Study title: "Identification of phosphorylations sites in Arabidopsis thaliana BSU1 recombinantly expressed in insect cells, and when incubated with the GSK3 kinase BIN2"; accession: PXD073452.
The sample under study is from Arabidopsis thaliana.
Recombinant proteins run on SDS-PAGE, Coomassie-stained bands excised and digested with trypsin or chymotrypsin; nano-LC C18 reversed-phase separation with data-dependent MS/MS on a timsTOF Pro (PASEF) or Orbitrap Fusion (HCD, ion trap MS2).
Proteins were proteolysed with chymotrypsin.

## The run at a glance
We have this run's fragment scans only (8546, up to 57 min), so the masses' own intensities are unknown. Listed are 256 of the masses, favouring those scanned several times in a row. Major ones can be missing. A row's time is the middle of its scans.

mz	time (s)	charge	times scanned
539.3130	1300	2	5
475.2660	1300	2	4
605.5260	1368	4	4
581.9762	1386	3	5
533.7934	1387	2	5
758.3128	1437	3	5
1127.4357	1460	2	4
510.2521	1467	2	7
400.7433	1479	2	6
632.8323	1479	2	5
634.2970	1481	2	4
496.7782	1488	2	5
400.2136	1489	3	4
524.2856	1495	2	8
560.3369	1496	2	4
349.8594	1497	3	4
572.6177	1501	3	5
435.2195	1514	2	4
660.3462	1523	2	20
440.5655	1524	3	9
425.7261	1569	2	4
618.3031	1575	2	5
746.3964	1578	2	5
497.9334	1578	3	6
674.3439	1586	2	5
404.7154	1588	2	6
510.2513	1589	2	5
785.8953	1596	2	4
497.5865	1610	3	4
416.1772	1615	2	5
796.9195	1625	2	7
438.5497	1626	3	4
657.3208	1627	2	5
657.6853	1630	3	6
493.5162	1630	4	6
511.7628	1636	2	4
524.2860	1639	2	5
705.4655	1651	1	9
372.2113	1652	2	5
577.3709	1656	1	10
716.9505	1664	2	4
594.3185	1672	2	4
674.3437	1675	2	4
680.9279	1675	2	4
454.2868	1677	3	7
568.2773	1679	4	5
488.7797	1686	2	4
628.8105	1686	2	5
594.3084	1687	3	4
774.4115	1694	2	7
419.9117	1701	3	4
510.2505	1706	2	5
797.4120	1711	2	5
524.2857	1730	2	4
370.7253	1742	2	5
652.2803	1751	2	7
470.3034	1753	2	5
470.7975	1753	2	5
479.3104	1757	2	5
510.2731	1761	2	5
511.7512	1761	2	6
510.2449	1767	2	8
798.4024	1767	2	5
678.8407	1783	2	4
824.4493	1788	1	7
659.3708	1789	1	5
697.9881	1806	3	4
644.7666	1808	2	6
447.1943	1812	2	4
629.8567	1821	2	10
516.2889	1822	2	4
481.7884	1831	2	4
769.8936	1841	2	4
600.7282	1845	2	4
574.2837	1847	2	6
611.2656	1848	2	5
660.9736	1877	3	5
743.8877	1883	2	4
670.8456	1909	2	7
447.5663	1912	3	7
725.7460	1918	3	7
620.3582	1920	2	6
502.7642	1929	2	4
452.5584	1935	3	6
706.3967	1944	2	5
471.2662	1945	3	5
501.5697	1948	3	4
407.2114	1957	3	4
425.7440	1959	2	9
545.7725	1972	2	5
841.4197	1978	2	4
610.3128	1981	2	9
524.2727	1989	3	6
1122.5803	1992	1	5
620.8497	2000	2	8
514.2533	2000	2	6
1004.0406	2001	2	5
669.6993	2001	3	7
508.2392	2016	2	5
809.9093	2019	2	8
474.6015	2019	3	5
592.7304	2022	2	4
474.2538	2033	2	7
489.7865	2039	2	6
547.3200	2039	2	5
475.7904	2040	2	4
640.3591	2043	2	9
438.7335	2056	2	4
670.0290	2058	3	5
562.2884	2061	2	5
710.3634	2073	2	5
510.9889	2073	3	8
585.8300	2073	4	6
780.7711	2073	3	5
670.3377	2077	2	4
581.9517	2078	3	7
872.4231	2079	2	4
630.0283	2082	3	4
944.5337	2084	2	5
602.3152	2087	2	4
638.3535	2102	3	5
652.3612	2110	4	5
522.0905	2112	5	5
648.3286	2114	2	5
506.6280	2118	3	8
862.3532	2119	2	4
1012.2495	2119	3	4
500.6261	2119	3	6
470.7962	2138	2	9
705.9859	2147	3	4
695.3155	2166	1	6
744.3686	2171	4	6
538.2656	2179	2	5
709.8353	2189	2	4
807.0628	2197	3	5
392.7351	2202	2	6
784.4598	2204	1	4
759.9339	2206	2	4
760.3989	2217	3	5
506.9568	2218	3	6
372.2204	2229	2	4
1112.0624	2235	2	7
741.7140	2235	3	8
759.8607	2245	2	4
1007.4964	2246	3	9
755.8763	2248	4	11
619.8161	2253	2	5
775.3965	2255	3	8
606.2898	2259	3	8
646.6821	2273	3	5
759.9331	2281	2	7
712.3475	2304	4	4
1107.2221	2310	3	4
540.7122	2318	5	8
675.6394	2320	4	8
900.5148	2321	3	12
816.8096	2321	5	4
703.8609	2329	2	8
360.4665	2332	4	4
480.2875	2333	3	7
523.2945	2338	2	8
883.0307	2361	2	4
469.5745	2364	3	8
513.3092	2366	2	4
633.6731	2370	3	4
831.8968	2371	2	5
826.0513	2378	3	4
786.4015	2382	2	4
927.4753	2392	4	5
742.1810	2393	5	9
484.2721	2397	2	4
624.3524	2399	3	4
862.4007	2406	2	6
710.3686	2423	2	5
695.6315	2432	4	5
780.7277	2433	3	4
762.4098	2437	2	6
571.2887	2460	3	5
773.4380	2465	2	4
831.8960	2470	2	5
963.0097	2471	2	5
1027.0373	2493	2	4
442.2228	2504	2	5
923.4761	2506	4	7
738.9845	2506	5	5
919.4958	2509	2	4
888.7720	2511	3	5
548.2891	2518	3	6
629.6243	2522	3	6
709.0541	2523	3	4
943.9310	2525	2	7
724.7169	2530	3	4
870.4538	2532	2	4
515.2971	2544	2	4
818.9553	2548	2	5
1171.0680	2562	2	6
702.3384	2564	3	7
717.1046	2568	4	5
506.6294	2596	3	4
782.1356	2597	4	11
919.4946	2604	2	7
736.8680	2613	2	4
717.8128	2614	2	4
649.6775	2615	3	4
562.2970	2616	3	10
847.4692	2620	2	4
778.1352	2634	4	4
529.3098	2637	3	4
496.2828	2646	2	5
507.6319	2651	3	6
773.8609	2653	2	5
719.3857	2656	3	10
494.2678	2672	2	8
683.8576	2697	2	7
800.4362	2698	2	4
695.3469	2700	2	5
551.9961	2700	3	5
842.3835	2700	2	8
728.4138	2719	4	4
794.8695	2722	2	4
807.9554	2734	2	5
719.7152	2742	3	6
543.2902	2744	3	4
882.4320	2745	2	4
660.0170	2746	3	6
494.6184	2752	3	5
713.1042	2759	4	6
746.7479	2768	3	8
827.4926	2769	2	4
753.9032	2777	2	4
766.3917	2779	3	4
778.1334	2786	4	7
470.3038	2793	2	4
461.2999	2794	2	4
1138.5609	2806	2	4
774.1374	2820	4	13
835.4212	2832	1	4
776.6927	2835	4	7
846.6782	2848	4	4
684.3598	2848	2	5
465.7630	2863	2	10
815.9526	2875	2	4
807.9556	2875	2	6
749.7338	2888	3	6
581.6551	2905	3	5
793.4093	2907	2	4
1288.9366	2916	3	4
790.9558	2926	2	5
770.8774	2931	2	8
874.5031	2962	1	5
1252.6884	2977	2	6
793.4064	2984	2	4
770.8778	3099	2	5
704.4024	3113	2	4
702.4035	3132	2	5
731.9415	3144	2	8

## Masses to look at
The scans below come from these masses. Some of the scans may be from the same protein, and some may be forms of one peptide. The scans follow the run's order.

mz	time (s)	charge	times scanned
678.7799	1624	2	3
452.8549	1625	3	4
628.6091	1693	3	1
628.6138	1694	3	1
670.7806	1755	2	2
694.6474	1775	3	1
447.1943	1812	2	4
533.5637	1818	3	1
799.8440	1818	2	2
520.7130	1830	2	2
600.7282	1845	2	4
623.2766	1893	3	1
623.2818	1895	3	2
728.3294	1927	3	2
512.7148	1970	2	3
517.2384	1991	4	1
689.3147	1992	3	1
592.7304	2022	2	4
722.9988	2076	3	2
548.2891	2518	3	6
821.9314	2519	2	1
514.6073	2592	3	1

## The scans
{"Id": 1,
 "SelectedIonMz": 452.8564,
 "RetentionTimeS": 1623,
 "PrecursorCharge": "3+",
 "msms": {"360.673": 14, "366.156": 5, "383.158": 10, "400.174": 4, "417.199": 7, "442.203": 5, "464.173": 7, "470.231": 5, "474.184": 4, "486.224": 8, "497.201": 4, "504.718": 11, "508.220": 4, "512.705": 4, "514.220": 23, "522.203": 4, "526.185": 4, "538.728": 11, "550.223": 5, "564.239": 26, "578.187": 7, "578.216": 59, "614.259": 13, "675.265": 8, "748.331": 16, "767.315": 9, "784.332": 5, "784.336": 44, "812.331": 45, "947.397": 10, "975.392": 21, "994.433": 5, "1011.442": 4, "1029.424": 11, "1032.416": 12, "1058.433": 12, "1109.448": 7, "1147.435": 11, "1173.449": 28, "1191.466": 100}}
Proposed peptide: RC[Carbamidomethyl]M[Oxidation]NPHYTDF
Confidence: secure
From: Shaggy-related protein kinase eta (ASK7, Q39011)
Assignments: 464.173 is b3, 578.216 is b4, 675.265 is b5, 812.331 is b6, 975.392 is b7, 538.728 is b8^2+, 1191.466 is b9, 400.174 is b3-64, 514.220 is b4-64, 748.331 is b6-64, 1058.433 is b8-18, 1173.449 is b9-18, 550.223 is a4, 784.332 is a6, 947.397 is a7, 614.259 is PHYTD internal

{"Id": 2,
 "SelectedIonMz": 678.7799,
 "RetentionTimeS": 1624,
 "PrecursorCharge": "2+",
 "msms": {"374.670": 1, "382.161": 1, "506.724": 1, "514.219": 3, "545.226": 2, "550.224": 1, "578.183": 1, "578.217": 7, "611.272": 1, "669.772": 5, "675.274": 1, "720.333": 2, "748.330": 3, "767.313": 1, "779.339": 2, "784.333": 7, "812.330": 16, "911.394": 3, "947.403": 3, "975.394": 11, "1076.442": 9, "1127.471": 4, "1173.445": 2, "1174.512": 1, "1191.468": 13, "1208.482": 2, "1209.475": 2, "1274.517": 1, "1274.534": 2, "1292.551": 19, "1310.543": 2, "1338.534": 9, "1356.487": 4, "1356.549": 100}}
Same neutral mass as scan 1, in a different charge state and at about the same time. The peaks in common include scan 1's b4, b5, b6, b7 and b9.
Proposed peptide: RC[Carbamidomethyl]M[Oxidation]NPHYTDF
Confidence: secure
From: Shaggy-related protein kinase eta (ASK7, Q39011)
Assignments: 382.161 is y3, 545.226 is y4, 779.339 is y6, 578.217 is b4, 675.274 is b5, 812.330 is b6, 975.394 is b7, 1076.442 is b8, 1191.468 is b9, 514.219 is b4-64, 611.272 is b5-64, 748.330 is b6-64, 911.394 is b7-64, 1127.471 is b9-64, 550.224 is a4, 784.333 is a6, 947.403 is a7, 669.772 is prec-18^2+, 1356.549 is prec

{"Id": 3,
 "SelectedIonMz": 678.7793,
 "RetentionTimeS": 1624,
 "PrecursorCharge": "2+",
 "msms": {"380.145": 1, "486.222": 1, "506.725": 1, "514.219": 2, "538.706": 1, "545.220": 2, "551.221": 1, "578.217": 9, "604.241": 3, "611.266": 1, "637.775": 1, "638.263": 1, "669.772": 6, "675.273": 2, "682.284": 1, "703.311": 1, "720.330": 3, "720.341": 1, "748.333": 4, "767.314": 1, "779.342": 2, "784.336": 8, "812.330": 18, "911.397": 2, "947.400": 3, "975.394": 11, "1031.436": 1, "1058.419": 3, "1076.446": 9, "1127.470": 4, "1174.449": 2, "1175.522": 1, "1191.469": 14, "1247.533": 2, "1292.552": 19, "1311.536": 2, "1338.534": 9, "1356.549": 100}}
The same precursor as scan 2 and at about the same time. Recurring here: that scan's b4, b5, b6, b7, b8, b9, y4 and y6.
Proposed peptide: RC[Carbamidomethyl]M[Oxidation]NPHYTDF
Confidence: secure
From: Shaggy-related protein kinase eta (ASK7, Q39011)
Assignments: 545.220 is y4, 682.284 is y5, 779.342 is y6, 578.217 is b4, 675.273 is b5, 812.330 is b6, 975.394 is b7, 1076.446 is b8, 1191.469 is b9, 514.219 is b4-64, 748.333 is b6-64, 911.397 is b7-64, 1058.419 is b8-18, 1127.470 is b9-64, 1174.449 is b9-17, 784.336 is a6, 947.400 is a7, 669.772 is prec-18^2+, 1356.549 is prec, 380.145 is YTD internal

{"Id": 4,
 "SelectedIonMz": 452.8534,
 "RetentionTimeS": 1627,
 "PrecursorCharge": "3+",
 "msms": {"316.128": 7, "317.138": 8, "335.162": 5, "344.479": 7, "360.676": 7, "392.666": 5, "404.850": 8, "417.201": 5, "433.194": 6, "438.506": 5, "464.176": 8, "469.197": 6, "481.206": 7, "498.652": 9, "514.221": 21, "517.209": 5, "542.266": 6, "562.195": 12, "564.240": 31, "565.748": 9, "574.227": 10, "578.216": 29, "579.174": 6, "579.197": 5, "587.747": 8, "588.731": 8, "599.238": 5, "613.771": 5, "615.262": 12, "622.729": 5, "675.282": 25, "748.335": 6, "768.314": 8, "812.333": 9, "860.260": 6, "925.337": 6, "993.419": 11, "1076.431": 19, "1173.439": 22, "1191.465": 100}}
The same neutral mass as scan 3, at another charge and at about the same time. Shared peaks include that scan's b4, b5, b6, b8 and b9.
Proposed peptide: RC[Carbamidomethyl]M[Oxidation]NPHYTDF
Confidence: secure
From: Shaggy-related protein kinase eta (ASK7, Q39011)
Assignments: 317.138 is b2, 464.176 is b3, 578.216 is b4, 675.282 is b5, 812.333 is b6, 1076.431 is b8, 1191.465 is b9, 514.221 is b4-64, 748.335 is b6-64, 1173.439 is b9-18

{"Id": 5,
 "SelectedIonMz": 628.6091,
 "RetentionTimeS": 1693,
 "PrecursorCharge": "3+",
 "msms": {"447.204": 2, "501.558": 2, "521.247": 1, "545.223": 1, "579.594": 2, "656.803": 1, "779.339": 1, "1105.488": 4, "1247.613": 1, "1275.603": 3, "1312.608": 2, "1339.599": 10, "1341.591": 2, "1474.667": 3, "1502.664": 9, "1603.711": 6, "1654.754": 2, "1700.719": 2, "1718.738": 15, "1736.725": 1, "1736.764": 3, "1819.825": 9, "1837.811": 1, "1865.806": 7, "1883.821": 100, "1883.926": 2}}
Relative to scan 1, this peptide measures about 527.26 Da heavier. Moved by the same mass: scan 1's b4 to 1105.488 (b8 here), b6 to 1339.599 (b10 here), b7 to 1502.664 (b11 here), b9 to 1718.738 (b13 here).
Proposed peptide: REEIRC[Carbamidomethyl]M[Oxidation]NPHYTDF
Confidence: probable
From: Shaggy-related protein kinase eta (ASK7, Q39011)
Assignments: 545.223 is y4, 779.339 is y6, 1105.488 is b8, 1339.599 is b10, 1502.664 is b11, 1603.711 is b12, 1718.738 is b13, 1275.603 is b10-64, 1700.719 is b13-18, 1474.667 is a11, 1883.821 is prec

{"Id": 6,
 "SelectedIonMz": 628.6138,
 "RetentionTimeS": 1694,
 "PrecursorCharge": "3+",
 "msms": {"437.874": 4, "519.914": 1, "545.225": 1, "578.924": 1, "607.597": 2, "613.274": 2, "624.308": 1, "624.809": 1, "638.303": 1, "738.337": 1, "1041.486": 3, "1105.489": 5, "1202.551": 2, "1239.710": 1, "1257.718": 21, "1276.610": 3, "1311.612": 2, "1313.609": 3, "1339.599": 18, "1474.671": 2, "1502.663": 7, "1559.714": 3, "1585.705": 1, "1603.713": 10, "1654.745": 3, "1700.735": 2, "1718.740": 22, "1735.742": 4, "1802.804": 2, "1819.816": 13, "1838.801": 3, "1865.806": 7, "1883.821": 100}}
Same precursor as scan 5 and at about the same time. Recurring here: that scan's b8, b10, b11, b12, b13 and y4.
Proposed peptide: REEIRC[Carbamidomethyl]M[Oxidation]NPHYTDF
Confidence: probable
From: Shaggy-related protein kinase eta (ASK7, Q39011)
Assignments: 545.225 is y4, 1105.489 is b8, 1202.551 is b9, 1339.599 is b10, 1502.663 is b11, 1603.713 is b12, 1718.740 is b13, 1041.486 is b8-64, 1585.705 is b12-18, 1654.745 is b13-64, 1700.735 is b13-18, 1311.612 is a10, 1474.671 is a11, 1883.821 is prec

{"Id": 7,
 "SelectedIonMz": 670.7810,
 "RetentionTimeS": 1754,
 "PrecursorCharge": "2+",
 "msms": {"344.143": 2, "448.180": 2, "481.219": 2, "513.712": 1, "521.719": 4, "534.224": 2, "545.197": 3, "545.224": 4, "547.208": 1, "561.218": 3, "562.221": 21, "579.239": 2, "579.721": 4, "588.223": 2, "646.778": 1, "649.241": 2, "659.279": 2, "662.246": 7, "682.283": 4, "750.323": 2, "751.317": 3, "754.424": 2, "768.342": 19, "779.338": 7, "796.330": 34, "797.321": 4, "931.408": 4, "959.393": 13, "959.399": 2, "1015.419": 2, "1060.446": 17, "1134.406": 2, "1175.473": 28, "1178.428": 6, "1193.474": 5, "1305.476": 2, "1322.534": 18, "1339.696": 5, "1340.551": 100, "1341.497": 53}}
Against scan 4, this peptide measures about 15.99 Da lighter. Shifted by that mass: that scan's b3 to 448.180, b4 to 562.221, b5 to 659.279, b6 to 796.330, b8 to 1060.446.
Proposed peptide: RC[Carbamidomethyl]MNPHYTDF
Confidence: secure
From: Shaggy-related protein kinase eta (ASK7, Q39011)
Assignments: 545.224 is y4, 682.283 is y5, 779.338 is y6, 448.180 is b3, 562.221 is b4, 659.279 is b5, 796.330 is b6, 959.399 is b7, 1060.446 is b8, 1175.473 is b9, 545.197 is b4-17, 521.719 is b8-18^2+, 579.239 is b9-18^2+, 579.721 is b9-17^2+, 768.342 is a6, 931.408 is a7, 1340.551 is prec

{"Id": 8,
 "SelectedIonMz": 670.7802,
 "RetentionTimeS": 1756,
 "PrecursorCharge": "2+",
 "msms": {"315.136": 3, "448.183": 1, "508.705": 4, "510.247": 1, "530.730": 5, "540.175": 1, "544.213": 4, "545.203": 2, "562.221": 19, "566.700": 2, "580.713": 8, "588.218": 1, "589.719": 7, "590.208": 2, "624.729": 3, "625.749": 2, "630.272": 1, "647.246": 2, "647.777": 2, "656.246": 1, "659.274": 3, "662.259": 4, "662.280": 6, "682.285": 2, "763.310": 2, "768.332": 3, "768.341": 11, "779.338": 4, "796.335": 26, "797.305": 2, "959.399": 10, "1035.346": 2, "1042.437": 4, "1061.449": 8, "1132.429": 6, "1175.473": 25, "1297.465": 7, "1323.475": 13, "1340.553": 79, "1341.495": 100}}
Same precursor as scan 7 and at about the same time. Recurring here: scan 7's b3, b4, b5, b6, b7, b9, y5 and y6.
Proposed peptide: RC[Carbamidomethyl]MNPHYTDF
Confidence: secure
From: Shaggy-related protein kinase eta (ASK7, Q39011)
Assignments: 682.285 is y5, 779.338 is y6, 448.183 is b3, 562.221 is b4, 659.274 is b5, 796.335 is b6, 959.399 is b7, 530.730 is b8^2+, 1175.473 is b9, 544.213 is b4-18, 545.203 is b4-17, 1042.437 is b8-18, 768.341 is a6, 1340.553 is prec

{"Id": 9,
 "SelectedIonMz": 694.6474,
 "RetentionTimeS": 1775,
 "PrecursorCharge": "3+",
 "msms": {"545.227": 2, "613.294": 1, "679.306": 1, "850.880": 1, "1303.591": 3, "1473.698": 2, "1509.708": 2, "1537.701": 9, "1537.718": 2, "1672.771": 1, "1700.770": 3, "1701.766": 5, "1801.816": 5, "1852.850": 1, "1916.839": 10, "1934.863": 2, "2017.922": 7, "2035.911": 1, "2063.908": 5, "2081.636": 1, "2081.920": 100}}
Compared with scan 6, the neutral mass is about 198.10 Da heavier. The peaks in common include that scan's y4. Shifted by that mass: that scan's b8 to 1303.591 (b10 here), b10 to 1537.701 (b12 here), b11 to 1700.770 (b13 here), b12 to 1801.816 (b14 here), b13 to 1916.839 (b15 here).
Proposed peptide: PTREEIRC[Carbamidomethyl]M[Oxidation]NPHYTDF
Confidence: probable
From: Shaggy-related protein kinase eta (ASK7, Q39011)
Assignments: 545.227 is y4, 613.294 is b5, 1303.591 is b10, 1537.701 is b12, 1700.770 is b13, 850.880 is b13^2+, 1801.816 is b14, 1916.839 is b15, 1473.698 is b12-64, 1852.850 is b15-64, 1509.708 is a12, 1672.771 is a13, 2081.920 is prec, 1701.766 is b13 isotope

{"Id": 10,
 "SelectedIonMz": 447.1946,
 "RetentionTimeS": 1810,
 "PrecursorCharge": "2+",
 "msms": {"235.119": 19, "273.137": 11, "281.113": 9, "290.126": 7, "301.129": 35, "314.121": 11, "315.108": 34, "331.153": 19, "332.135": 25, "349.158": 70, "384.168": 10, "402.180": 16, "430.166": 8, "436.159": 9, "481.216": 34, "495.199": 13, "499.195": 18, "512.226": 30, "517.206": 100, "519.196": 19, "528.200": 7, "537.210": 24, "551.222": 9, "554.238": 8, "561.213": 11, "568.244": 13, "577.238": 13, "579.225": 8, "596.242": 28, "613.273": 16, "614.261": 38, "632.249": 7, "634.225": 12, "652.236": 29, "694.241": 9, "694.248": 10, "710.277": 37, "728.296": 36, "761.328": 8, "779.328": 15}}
Against scan 8, this peptide measures about 447.17 Da lighter. Shared peaks include that scan's y6. Moved by the same mass: scan 8's b6 to 349.158 (b3 here), b7 to 512.226 (b4 here), b9 to 728.296 (b6 here).
Proposed peptide: NPHYTDF
Confidence: secure
From: Shaggy-related protein kinase eta (ASK7, Q39011)
Assignments: 281.113 is y2, 779.328 is y6, 349.158 is b3, 512.226 is b4, 613.273 is b5, 728.296 is b6, 761.328 is y6-18, 331.153 is b3-18, 332.135 is b3-17, 495.199 is b4-17, 596.242 is b5-17, 710.277 is b6-18, 517.206 is HYTD internal

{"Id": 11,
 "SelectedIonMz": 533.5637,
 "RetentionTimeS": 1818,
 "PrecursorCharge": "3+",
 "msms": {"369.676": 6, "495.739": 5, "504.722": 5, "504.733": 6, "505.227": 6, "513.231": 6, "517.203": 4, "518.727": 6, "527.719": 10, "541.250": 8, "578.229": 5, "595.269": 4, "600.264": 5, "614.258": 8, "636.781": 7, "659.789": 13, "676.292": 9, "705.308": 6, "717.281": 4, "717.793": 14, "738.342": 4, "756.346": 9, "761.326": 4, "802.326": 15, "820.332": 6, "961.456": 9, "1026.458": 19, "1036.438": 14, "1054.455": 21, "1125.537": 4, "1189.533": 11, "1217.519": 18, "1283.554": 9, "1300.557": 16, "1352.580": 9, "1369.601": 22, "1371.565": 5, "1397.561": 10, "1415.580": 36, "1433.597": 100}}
Relative to scan 1, the neutral mass is about 242.12 Da heavier. Moved by the same mass, divided by the ion's charge: scan 1's b4 to 820.332 (b6 here), b6 to 1054.455 (b8 here), b7 to 1217.519 (b9 here), b8^2+ to 659.789 (b10^2+ here), b9 to 1433.597 (b11 here).
Proposed peptide: EIRC[Carbamidomethyl]M[Oxidation]NPHYTDF
Confidence: probable
From: Shaggy-related protein kinase eta (ASK7, Q39011)
Assignments: 820.332 is b6, 1054.455 is b8, 1217.519 is b9, 659.789 is b10^2+, 1433.597 is b11, 761.326 is y6-18, 541.250 is b4-18, 756.346 is b6-64, 802.326 is b6-18, 1036.438 is b8-18, 518.727 is b8-18^2+, 600.264 is b9-18^2+, 1300.557 is b10-18, 1369.601 is b11-64, 1415.580 is b11-18, 1026.458 is a8, 517.203 is HYTD internal, 614.258 is PHYTD internal

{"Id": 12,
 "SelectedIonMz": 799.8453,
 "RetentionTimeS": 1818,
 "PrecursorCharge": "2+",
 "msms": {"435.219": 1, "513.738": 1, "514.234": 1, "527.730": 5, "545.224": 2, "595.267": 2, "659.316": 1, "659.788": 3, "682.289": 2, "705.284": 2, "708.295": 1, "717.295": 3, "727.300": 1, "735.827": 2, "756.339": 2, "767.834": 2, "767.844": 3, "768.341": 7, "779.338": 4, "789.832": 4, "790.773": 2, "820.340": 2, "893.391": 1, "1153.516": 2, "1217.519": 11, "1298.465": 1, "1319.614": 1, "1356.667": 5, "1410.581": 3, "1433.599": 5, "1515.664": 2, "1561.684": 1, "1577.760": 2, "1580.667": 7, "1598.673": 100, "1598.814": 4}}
The same neutral mass as scan 11, in a different charge state and at about the same time. Recurring here: scan 11's b6, b9, b10^2+ and b11.
Proposed peptide: EIRC[Carbamidomethyl]M[Oxidation]NPHYTDF
Confidence: secure
From: Shaggy-related protein kinase eta (ASK7, Q39011)
Assignments: 545.224 is y4, 682.289 is y5, 779.338 is y6, 893.391 is y7, 820.340 is b6, 527.730 is b8^2+, 1217.519 is b9, 659.788 is b10^2+, 1433.599 is b11, 717.295 is b11^2+, 1153.516 is b9-64, 708.295 is b11-18^2+, 767.844 is prec-64^2+, 1598.673 is prec

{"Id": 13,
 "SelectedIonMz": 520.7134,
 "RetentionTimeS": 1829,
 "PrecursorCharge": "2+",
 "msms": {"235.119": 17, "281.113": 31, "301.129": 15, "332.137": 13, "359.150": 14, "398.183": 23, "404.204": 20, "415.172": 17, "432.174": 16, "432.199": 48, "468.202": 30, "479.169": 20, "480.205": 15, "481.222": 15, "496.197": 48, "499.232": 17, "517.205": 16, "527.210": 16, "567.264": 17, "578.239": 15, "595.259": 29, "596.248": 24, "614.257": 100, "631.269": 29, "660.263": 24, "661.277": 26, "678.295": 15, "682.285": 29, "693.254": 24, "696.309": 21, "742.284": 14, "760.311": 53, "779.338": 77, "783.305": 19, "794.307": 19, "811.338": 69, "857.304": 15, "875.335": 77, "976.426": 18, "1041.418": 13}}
Relative to scan 4, the neutral mass is about 316.13 Da lighter. Shifted by that mass: scan 4's b6 to 496.197 (b4 here), b8 to 760.311 (b6 here), b9 to 875.335 (b7 here).
Proposed peptide: M[Oxidation]NPHYTDF
Confidence: secure
From: Shaggy-related protein kinase eta (ASK7, Q39011)
Assignments: 281.113 is y2, 682.285 is y5, 779.338 is y6, 496.197 is b4, 760.311 is b6, 875.335 is b7, 527.210 is y4-18, 432.199 is b4-64, 479.169 is b4-17, 595.259 is b5-64, 696.309 is b6-64, 811.338 is b7-64, 468.202 is a4, 398.183 is PHY internal, 499.232 is PHYT internal, 517.205 is HYTD internal, 614.257 is PHYTD internal

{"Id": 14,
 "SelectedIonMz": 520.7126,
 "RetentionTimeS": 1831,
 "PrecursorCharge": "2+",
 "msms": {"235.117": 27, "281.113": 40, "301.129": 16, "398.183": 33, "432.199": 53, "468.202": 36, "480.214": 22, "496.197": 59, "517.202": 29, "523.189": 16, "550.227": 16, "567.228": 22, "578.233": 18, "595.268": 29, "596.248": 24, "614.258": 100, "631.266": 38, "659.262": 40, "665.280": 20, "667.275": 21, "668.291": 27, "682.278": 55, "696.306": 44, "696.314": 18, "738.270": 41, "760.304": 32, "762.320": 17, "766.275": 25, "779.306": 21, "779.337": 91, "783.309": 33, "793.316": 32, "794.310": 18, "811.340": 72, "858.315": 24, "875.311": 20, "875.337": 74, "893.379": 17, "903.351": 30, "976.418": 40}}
The same precursor as scan 13 and at about the same time. Recurring here: scan 13's b4, b6, b7, y2, y5 and y6.
Proposed peptide: M[Oxidation]NPHYTDF
Confidence: secure
From: Shaggy-related protein kinase eta (ASK7, Q39011)
Assignments: 281.113 is y2, 682.278 is y5, 779.337 is y6, 893.379 is y7, 496.197 is b4, 659.262 is b5, 760.304 is b6, 875.337 is b7, 432.199 is b4-64, 696.314 is b6-64, 811.340 is b7-64, 858.315 is b7-17, 468.202 is a4, 631.266 is a5, 398.183 is PHY internal, 517.202 is HYTD internal, 614.258 is PHYTD internal

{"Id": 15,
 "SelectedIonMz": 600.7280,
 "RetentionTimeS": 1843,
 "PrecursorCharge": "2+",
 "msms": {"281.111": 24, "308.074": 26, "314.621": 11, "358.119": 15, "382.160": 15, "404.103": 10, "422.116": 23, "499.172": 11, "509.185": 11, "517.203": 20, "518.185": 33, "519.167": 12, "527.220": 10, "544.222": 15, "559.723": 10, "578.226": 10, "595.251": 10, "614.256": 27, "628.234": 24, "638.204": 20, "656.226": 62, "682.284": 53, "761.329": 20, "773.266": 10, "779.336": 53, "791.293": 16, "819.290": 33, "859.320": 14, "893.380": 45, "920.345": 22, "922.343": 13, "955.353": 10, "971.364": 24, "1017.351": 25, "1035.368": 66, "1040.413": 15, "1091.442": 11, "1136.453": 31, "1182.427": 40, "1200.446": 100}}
Relative to scan 4, the neutral mass is about 156.10 Da lighter. Shifted by that mass: scan 4's b3 to 308.074 (b2 here), b4 to 422.116 (b3 here), b6 to 656.226 (b5 here), b8 to 920.345 (b7 here), b9 to 1035.368 (b8 here).
Proposed peptide: C[Carbamidomethyl]M[Oxidation]NPHYTDF
Confidence: secure
From: Shaggy-related protein kinase eta (ASK7, Q39011)
Assignments: 281.111 is y2, 382.160 is y3, 682.284 is y5, 779.336 is y6, 893.380 is y7, 1040.413 is y8, 308.074 is b2, 422.116 is b3, 519.167 is b4, 656.226 is b5, 819.290 is b6, 920.345 is b7, 1035.368 is b8, 518.185 is b8^2+, 527.220 is y4-18, 761.329 is y6-18, 358.119 is b3-64, 404.103 is b3-18, 971.364 is b8-64, 1017.351 is b8-18, 509.185 is b8-18^2+, 628.234 is a5, 791.293 is a6, 1200.446 is prec, 517.203 is HYTD internal, 614.256 is PHYTD internal

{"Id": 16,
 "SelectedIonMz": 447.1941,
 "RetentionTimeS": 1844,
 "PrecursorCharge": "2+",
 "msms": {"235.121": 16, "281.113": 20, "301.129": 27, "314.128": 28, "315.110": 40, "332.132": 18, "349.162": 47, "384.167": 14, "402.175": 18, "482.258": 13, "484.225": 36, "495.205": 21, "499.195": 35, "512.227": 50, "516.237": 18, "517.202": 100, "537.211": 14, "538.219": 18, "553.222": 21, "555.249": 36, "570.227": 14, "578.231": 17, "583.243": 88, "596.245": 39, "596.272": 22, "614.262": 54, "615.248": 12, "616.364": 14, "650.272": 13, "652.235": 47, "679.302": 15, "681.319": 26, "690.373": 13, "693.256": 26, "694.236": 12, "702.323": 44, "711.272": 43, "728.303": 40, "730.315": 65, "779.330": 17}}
Same precursor as scan 10. Shared peaks include scan 10's b3, b4, b6, y2 and y6.
Proposed peptide: NPHYTDF
Confidence: secure
From: Shaggy-related protein kinase eta (ASK7, Q39011)
Assignments: 281.113 is y2, 779.330 is y6, 349.162 is b3, 512.227 is b4, 728.303 is b6, 332.132 is b3-17, 495.205 is b4-17, 596.245 is b5-17, 711.272 is b6-17, 384.167 is HYT-18 internal, 402.175 is HYT internal, 517.202 is HYTD internal

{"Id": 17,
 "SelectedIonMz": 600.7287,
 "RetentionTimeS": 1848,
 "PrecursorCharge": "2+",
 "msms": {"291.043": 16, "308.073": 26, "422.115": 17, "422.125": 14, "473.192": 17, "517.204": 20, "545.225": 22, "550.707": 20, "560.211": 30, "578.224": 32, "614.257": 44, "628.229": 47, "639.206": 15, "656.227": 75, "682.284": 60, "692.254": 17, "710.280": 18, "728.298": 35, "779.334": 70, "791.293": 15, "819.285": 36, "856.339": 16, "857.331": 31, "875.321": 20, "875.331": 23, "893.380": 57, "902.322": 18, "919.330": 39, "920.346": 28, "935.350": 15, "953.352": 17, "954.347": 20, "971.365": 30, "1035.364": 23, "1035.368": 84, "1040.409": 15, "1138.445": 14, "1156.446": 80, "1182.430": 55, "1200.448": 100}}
Same precursor as scan 15 and at about the same time. The peaks in common include scan 15's b5, b6, b7, b8, y5, y6, y7 and y8.
Proposed peptide: C[Carbamidomethyl]M[Oxidation]NPHYTDF
Confidence: secure
From: Shaggy-related protein kinase eta (ASK7, Q39011)
Assignments: 545.225 is y4, 682.284 is y5, 779.334 is y6, 893.380 is y7, 1040.409 is y8, 308.073 is b2, 422.115 is b3, 656.227 is b5, 819.285 is b6, 920.346 is b7, 1035.364 is b8, 639.206 is b5-17, 856.339 is b7-64, 902.322 is b7-18, 971.365 is b8-64, 628.229 is a5, 791.293 is a6, 1200.448 is prec, 517.204 is HYTD internal, 614.257 is PHYTD internal

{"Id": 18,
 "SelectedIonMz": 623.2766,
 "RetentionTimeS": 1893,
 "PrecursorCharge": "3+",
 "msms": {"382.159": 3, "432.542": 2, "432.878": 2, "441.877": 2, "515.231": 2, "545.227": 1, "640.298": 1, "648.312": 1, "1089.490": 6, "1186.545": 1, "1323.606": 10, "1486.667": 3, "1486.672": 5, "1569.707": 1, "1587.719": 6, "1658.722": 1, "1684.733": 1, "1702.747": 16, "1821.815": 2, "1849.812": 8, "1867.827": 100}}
Relative to scan 5, the neutral mass is about 16.00 Da lighter. The peaks in common include scan 5's y4. Moved by the same mass: scan 5's b8 to 1089.490, b10 to 1323.606, b11 to 1486.667, b12 to 1587.719, b13 to 1702.747.
Proposed peptide: REEIRC[Carbamidomethyl]MNPHYTDF
Confidence: probable
From: Shaggy-related protein kinase eta (ASK7, Q39011)
Assignments: 382.159 is y3, 545.227 is y4, 1089.490 is b8, 1186.545 is b9, 1323.606 is b10, 1486.667 is b11, 1587.719 is b12, 1702.747 is b13, 1569.707 is b12-18, 1684.733 is b13-18, 1867.827 is prec

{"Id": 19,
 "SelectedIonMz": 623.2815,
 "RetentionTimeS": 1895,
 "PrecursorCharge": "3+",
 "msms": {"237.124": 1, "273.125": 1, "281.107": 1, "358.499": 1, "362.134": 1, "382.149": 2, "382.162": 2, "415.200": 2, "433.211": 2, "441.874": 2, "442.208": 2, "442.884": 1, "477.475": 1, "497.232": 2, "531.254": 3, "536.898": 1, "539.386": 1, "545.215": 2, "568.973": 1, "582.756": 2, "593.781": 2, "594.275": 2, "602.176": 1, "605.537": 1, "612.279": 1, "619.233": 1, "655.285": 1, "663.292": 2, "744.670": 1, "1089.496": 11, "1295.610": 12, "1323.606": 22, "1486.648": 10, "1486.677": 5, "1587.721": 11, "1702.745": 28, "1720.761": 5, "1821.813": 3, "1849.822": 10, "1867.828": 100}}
The same precursor as scan 18 and at about the same time. Recurring here: that scan's b8, b10, b11, b12, b13 and y3.
Proposed peptide: REEIRC[Carbamidomethyl]MNPHYTDF
Confidence: secure
From: Shaggy-related protein kinase eta (ASK7, Q39011)
Assignments: 382.162 is y3, 415.200 is b3, 1089.496 is b8, 593.781 is b9^2+, 1323.606 is b10, 1486.677 is b11, 1587.721 is b12, 1702.745 is b13, 1295.610 is a10, 1867.828 is prec

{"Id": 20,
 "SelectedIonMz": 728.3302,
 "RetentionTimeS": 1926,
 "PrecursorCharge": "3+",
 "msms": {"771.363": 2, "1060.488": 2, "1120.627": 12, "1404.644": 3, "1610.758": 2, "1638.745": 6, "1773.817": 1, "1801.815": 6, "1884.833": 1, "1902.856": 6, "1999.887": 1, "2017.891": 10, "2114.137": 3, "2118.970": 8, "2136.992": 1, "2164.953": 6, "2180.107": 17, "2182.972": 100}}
Relative to scan 9, the neutral mass is about 101.05 Da heavier. Moved by the same mass: that scan's b10 to 1404.644 (b12 here), b12 to 1638.745 (b14 here), b13 to 1801.815 (b15 here), b14 to 1902.856 (b16 here), b15 to 2017.891 (b17 here).
Proposed peptide: GTPTREEIRCM[Oxidation]NPHYTDF
Confidence: favoured
From: Shaggy-related protein kinase eta (ASK7, Q39011), if the peptide is right
Assignments: 771.363 is b7, 1404.644 is b12, 1638.745 is b14, 1801.815 is b15, 1902.856 is b16, 2017.891 is b17, 1884.833 is b16-18, 1999.887 is b17-18, 1610.758 is a14, 1773.817 is a15, 2182.972 is prec

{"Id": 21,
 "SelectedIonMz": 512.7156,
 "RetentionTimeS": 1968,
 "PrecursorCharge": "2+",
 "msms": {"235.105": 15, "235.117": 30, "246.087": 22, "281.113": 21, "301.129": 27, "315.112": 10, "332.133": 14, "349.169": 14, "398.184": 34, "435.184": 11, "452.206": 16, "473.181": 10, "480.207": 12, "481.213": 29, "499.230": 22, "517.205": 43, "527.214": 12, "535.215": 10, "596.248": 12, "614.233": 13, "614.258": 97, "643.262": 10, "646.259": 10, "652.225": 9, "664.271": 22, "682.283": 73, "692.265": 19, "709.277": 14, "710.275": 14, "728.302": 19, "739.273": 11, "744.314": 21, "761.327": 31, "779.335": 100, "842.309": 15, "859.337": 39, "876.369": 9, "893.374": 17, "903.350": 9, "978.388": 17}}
Relative to scan 14, the neutral mass is about 15.99 Da lighter. Recurring here: that scan's y2, y5, y6 and y7. Shifted by that mass: that scan's b4 to 480.207, b5 to 643.262, b6 to 744.314, b7 to 859.337.
Proposed peptide: MNPHYTDF
Confidence: secure
From: Shaggy-related protein kinase eta (ASK7, Q39011)
Assignments: 281.113 is y2, 682.283 is y5, 779.335 is y6, 893.374 is y7, 246.087 is b2, 480.207 is b4, 643.262 is b5, 744.314 is b6, 859.337 is b7, 527.214 is y4-18, 664.271 is y5-18, 761.327 is y6-18, 842.309 is b7-17, 452.206 is a4, 235.117 is PH internal, 301.129 is HY internal, 398.184 is PHY internal, 499.230 is PHYT internal, 517.205 is HYTD internal, 614.258 is PHYTD internal

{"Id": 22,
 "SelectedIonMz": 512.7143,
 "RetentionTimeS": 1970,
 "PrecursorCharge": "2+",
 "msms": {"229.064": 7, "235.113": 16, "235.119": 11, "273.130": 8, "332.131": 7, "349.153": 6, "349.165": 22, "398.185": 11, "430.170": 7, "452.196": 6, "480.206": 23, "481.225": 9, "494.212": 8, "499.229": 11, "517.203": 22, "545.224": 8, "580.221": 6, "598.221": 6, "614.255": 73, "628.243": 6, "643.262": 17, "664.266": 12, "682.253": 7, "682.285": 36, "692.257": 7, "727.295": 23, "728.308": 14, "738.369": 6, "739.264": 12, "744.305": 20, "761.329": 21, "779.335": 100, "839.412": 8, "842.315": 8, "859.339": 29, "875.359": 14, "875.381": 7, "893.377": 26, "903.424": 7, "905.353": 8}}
The same precursor as scan 21 and at about the same time. Recurring here: scan 21's b4, b5, b6, b7, y5, y6 and y7.
Proposed peptide: MNPHYTDF
Confidence: secure
From: Shaggy-related protein kinase eta (ASK7, Q39011)
Assignments: 545.224 is y4, 682.285 is y5, 779.335 is y6, 893.377 is y7, 480.206 is b4, 643.262 is b5, 744.305 is b6, 859.339 is b7, 430.170 is b7^2+, 664.266 is y5-18, 761.329 is y6-18, 875.359 is y7-18, 229.064 is b2-17, 727.295 is b6-17, 842.315 is b7-17, 235.119 is PH internal, 398.185 is PHY internal, 499.229 is PHYT internal, 517.203 is HYTD internal, 614.255 is PHYTD internal

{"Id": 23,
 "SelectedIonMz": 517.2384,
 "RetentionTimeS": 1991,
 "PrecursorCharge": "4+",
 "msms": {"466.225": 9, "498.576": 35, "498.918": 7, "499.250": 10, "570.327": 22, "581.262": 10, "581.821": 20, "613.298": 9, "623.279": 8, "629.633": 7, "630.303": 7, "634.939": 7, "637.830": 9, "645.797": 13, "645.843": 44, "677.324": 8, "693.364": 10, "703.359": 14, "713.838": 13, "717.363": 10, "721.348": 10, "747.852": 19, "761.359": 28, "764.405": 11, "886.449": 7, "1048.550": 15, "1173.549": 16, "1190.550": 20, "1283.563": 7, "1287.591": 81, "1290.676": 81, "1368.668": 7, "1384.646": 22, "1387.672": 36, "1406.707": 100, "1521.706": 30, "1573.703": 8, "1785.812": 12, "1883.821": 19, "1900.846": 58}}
Relative to scan 9, this peptide measures about 16.00 Da lighter. The peaks in common include that scan's b5. Moved by the same mass: that scan's b10 to 1287.591, b12 to 1521.706, b14 to 1785.812, b15 to 1900.846.
Proposed peptide: PTREEIRC[Carbamidomethyl]MNPHYTDF
Confidence: secure
From: Shaggy-related protein kinase eta (ASK7, Q39011)
Assignments: 623.279 is y14^3+, 613.298 is b5, 1173.549 is b9, 1287.591 is b10, 1384.646 is b11, 1521.706 is b12, 761.359 is b12^2+, 1785.812 is b14, 1900.846 is b15, 1883.821 is b15-17

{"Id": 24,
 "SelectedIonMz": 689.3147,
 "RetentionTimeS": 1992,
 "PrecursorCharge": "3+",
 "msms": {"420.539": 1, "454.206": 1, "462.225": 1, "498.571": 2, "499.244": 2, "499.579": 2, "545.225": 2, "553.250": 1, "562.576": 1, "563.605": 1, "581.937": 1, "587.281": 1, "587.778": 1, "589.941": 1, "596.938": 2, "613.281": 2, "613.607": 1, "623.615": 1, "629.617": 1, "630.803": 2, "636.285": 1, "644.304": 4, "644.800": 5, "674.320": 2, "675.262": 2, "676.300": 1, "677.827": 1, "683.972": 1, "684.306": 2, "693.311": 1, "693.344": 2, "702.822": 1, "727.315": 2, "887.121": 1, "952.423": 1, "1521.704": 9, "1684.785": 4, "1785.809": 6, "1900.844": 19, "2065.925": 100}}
Same neutral mass as scan 23, in a different charge state and at about the same time. Shared peaks include that scan's b12, b14 and b15.
Proposed peptide: PTREEIRC[Carbamidomethyl]MNPHYTDF
Confidence: probable
From: Shaggy-related protein kinase eta (ASK7, Q39011)
Assignments: 545.225 is y4, 727.315 is y11^2+, 587.281 is b9^2+, 644.304 is b10^2+, 1521.704 is b12, 1684.785 is b13, 1785.809 is b14, 1900.844 is b15, 684.306 is b11-17^2+, 2065.925 is prec, 587.778 is b9^2+ isotope, 644.800 is b10^2+ isotope

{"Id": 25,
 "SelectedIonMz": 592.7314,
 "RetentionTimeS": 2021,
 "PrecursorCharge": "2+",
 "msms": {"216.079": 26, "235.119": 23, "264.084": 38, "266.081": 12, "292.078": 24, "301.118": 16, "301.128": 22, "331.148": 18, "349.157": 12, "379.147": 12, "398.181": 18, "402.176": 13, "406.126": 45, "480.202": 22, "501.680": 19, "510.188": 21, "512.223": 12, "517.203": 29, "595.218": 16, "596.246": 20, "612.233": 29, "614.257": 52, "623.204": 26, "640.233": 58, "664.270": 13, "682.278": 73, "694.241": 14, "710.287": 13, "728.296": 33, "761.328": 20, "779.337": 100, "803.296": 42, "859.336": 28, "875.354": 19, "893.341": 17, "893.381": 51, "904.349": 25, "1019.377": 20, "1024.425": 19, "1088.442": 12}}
Relative to scan 15, this peptide measures about 15.99 Da lighter. Recurring here: scan 15's y5, y6 and y7. Shifted by that mass: scan 15's b2 to 292.078, b3 to 406.126, b5 to 640.233, b6 to 803.296, b7 to 904.349.
Proposed peptide: C[Carbamidomethyl]MNPHYTDF
Confidence: secure
From: Shaggy-related protein kinase eta (ASK7, Q39011)
Assignments: 682.278 is y5, 779.337 is y6, 893.381 is y7, 1024.425 is y8, 292.078 is b2, 406.126 is b3, 640.233 is b5, 803.296 is b6, 904.349 is b7, 1019.377 is b8, 510.188 is b8^2+, 664.270 is y5-18, 761.328 is y6-18, 875.354 is y7-18, 623.204 is b5-17, 501.680 is b8-17^2+, 264.084 is a2, 235.119 is PH internal, 301.128 is HY internal, 398.181 is PHY internal, 402.176 is HYT internal, 480.202 is MNPH internal, 512.223 is NPHY internal, 517.203 is HYTD internal, 614.257 is PHYTD internal

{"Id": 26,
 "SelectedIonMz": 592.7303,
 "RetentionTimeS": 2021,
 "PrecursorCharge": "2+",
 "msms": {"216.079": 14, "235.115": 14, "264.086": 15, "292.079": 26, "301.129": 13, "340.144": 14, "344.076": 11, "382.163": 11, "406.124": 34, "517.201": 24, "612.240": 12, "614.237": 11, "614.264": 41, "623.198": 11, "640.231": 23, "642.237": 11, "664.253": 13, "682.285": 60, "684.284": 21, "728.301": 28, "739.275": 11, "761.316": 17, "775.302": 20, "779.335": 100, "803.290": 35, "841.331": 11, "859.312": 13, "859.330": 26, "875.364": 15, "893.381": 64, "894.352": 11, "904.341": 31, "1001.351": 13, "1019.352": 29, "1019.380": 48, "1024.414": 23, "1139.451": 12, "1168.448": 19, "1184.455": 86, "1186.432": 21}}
The same precursor as scan 25 and at about the same time. Recurring here: that scan's b5, b6, b7, b8, y5, y6, y7 and y8.
Proposed peptide: C[Carbamidomethyl]MNPHYTDF
Confidence: secure
From: Shaggy-related protein kinase eta (ASK7, Q39011)
Assignments: 382.163 is y3, 682.285 is y5, 779.335 is y6, 893.381 is y7, 1024.414 is y8, 292.079 is b2, 406.124 is b3, 640.231 is b5, 803.290 is b6, 904.341 is b7, 1019.380 is b8, 761.316 is y6-18, 875.364 is y7-18, 623.198 is b5-17, 1001.351 is b8-18, 264.086 is a2, 612.240 is a5, 775.302 is a6, 1184.455 is prec, 301.129 is HY internal

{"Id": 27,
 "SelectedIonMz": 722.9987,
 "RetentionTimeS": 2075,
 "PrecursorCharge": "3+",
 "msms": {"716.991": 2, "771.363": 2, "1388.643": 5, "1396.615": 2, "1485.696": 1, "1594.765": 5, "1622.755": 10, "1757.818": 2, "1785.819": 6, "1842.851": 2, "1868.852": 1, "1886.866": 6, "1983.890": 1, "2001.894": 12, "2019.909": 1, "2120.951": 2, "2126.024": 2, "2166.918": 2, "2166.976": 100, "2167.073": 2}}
Relative to scan 23, the neutral mass is about 101.05 Da heavier. Shifted by that mass: that scan's b10 to 1388.643 (b12 here), b11 to 1485.696 (b13 here), b12 to 1622.755 (b14 here), b14 to 1886.866 (b16 here), b15 to 2001.894 (b17 here).
Proposed peptide: GTPTREEIRCMNPHYTDF
Confidence: probable
From: Shaggy-related protein kinase eta (ASK7, Q39011)
Assignments: 1396.615 is y11, 771.363 is b7, 1388.643 is b12, 1485.696 is b13, 1622.755 is b14, 1785.819 is b15, 1886.866 is b16, 2001.894 is b17, 1868.852 is b16-18, 1983.890 is b17-18, 1594.765 is a14, 1757.818 is a15, 716.991 is prec-18^3+, 2166.976 is prec

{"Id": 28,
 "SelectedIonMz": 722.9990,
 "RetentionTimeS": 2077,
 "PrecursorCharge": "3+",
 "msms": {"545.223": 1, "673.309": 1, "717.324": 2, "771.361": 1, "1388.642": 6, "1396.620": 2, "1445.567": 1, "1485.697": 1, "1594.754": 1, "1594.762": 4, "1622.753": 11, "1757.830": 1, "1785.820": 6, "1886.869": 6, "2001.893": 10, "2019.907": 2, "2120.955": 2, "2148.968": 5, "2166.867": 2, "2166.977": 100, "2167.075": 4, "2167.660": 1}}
The same precursor as scan 27 and at about the same time. Shared peaks include scan 27's b7, b12, b13, b14, b15, b16, b17 and y11.
Proposed peptide: GTPTREEIRCMNPHYTDF
Confidence: probable
From: Shaggy-related protein kinase eta (ASK7, Q39011)
Assignments: 545.223 is y4, 1396.620 is y11, 771.361 is b7, 1388.642 is b12, 1485.697 is b13, 1622.753 is b14, 1785.820 is b15, 1886.869 is b16, 2001.893 is b17, 1594.762 is a14, 1757.830 is a15, 717.324 is prec-17^3+, 2166.977 is prec

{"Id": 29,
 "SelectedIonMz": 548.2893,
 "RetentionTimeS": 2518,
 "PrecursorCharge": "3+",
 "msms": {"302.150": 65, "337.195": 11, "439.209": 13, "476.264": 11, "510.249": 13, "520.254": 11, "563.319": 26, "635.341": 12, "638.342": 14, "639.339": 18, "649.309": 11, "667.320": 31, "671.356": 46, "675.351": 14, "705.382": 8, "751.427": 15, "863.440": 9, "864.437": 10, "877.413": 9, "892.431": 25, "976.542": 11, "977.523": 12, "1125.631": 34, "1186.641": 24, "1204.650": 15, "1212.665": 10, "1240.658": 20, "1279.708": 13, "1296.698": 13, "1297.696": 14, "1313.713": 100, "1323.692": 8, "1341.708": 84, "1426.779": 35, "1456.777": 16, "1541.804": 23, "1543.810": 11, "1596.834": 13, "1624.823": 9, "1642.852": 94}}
Proposed peptide: TDFRFPQIKAHPW
Confidence: secure
From: Shaggy-related protein kinase eta (ASK7, Q39011) (or a close relative)
Assignments: 302.150 is y2, 439.209 is y3, 510.249 is y4, 638.342 is y5, 751.427 is y6, 976.542 is y8, 1279.708 is y10, 1426.779 is y11, 476.264 is y11^3+, 1541.804 is y12, 520.254 is b4, 667.320 is b5, 892.431 is b7, 1204.650 is b10, 1341.708 is b11, 671.356 is b11^2+, 705.382 is y11-17^2+, 649.309 is b5-18, 1186.641 is b10-18, 1323.692 is b11-18, 864.437 is a7, 1313.713 is a11, 1642.852 is prec

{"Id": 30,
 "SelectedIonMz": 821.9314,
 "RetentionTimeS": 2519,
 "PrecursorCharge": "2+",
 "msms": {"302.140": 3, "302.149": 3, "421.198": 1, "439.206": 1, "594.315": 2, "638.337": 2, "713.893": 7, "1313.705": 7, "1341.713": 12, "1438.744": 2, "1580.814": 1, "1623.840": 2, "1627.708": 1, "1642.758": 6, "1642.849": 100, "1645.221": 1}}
The same neutral mass as scan 29, in a different charge state and at about the same time. Recurring here: scan 29's b11, y2, y3 and y5.
Proposed peptide: TDFRFPQIKAHPW
Confidence: probable
From: Shaggy-related protein kinase eta (ASK7, Q39011) (or a close relative)
Assignments: 302.149 is y2, 439.206 is y3, 638.337 is y5, 713.893 is y11^2+, 1341.713 is b11, 1438.744 is b12, 421.198 is y3-18, 594.315 is b10-17^2+, 1313.705 is a11, 1642.849 is prec

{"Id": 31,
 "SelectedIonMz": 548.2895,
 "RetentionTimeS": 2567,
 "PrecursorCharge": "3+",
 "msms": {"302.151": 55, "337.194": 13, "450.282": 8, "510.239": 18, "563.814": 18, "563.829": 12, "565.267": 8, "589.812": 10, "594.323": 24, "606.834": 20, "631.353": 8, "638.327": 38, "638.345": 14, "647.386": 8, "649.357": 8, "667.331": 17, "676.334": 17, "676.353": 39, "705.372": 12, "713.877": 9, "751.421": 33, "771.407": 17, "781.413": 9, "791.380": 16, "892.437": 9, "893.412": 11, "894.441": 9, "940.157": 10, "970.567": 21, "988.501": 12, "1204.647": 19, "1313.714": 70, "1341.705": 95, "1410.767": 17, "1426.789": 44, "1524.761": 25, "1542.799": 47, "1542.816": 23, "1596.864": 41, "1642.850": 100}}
The same precursor as scan 29. The peaks in common include scan 29's b7, b10, b11, y2, y4, y5, y6 and y11.
Proposed peptide: TDFRFPQIKAHPW
Confidence: secure
From: Shaggy-related protein kinase eta (ASK7, Q39011) (or a close relative)
Assignments: 302.151 is y2, 510.239 is y4, 638.345 is y5, 751.421 is y6, 1426.789 is y11, 713.877 is y11^2+, 771.407 is y12^2+, 667.331 is b5, 892.437 is b7, 1204.647 is b10, 1341.705 is b11, 705.372 is y11-17^2+, 1524.761 is y12-17, 988.501 is b8-17, 594.323 is b10-17^2+, 1313.714 is a11, 1642.850 is prec, 450.282 is IKAH internal

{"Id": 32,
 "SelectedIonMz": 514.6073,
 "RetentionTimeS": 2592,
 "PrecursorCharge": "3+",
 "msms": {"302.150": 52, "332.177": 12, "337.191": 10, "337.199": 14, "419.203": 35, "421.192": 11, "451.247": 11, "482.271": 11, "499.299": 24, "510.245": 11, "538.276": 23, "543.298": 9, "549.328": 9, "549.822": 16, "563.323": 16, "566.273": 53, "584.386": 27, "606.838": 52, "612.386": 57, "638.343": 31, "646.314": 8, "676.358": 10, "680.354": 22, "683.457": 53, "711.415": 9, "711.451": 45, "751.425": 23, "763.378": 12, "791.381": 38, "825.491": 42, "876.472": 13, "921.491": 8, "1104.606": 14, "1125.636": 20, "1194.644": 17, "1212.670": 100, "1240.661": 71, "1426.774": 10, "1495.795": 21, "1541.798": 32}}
Compared with scan 29, this peptide measures about 101.05 Da lighter. Recurring here: that scan's y2, y4, y5, y6 and y11. Shifted by that mass: scan 29's b4 to 419.203 (b3 here), b5 to 566.273 (b4 here), b7 to 791.381 (b6 here), b11 to 1240.661 (b10 here).
Proposed peptide: DFRFPQIKAHPW
Confidence: secure
From: Shaggy-related protein kinase eta (ASK7, Q39011) (or a close relative)
Assignments: 302.150 is y2, 510.245 is y4, 638.343 is y5, 751.425 is y6, 1426.774 is y11, 419.203 is b3, 566.273 is b4, 791.381 is b6, 1240.661 is b10, 543.298 is b9-18^2+, 538.276 is a4, 1212.670 is a10, 1541.798 is prec, 337.199 is KAH internal, 451.247 is FRF internal

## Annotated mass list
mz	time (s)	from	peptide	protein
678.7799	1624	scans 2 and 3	RC[Carbamidomethyl]M[Oxidation]NPHYTDF	ASK7
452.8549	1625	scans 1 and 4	RC[Carbamidomethyl]M[Oxidation]NPHYTDF	ASK7
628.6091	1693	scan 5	REEIRC[Carbamidomethyl]M[Oxidation]NPHYTDF	ASK7
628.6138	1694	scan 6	REEIRC[Carbamidomethyl]M[Oxidation]NPHYTDF	ASK7
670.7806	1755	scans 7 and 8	RC[Carbamidomethyl]MNPHYTDF	ASK7
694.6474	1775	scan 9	PTREEIRC[Carbamidomethyl]M[Oxidation]NPHYTDF	ASK7
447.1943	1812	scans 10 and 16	NPHYTDF	ASK7
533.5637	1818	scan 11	EIRC[Carbamidomethyl]M[Oxidation]NPHYTDF	ASK7
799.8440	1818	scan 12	EIRC[Carbamidomethyl]M[Oxidation]NPHYTDF	ASK7
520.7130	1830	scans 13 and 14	M[Oxidation]NPHYTDF	ASK7
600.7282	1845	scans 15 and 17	C[Carbamidomethyl]M[Oxidation]NPHYTDF	ASK7
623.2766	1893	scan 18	REEIRC[Carbamidomethyl]MNPHYTDF	ASK7
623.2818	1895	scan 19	REEIRC[Carbamidomethyl]MNPHYTDF	ASK7
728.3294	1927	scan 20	GTPTREEIRCM[Oxidation]NPHYTDF (uncertain)	ASK7, if the peptide is right
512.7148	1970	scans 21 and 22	MNPHYTDF	ASK7
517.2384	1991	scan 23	PTREEIRC[Carbamidomethyl]MNPHYTDF	ASK7
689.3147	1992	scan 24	PTREEIRC[Carbamidomethyl]MNPHYTDF	ASK7
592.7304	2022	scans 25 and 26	C[Carbamidomethyl]MNPHYTDF	ASK7
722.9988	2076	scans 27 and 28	GTPTREEIRCMNPHYTDF	ASK7
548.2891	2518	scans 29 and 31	TDFRFPQIKAHPW	ASK7 (or a close relative)
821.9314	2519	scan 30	TDFRFPQIKAHPW	ASK7 (or a close relative)
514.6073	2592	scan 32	DFRFPQIKAHPW	ASK7 (or a close relative)

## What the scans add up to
- Scans 1, 2, 3, 4, 5, 6, 7, 8, 9, 10, 11, 12, 13, 14, 15, 16, 17, 18, 19, 21, 22, 23, 24, 25, 26, 27, 28, 29, 30, 31 and 32: 10 peptides of Shaggy-related protein kinase eta (ASK7, Q39011). These scans cover residues 258-285 of its 380 residues. 2 of the peptides could also come from a close relative. Scan 20 may belong here too.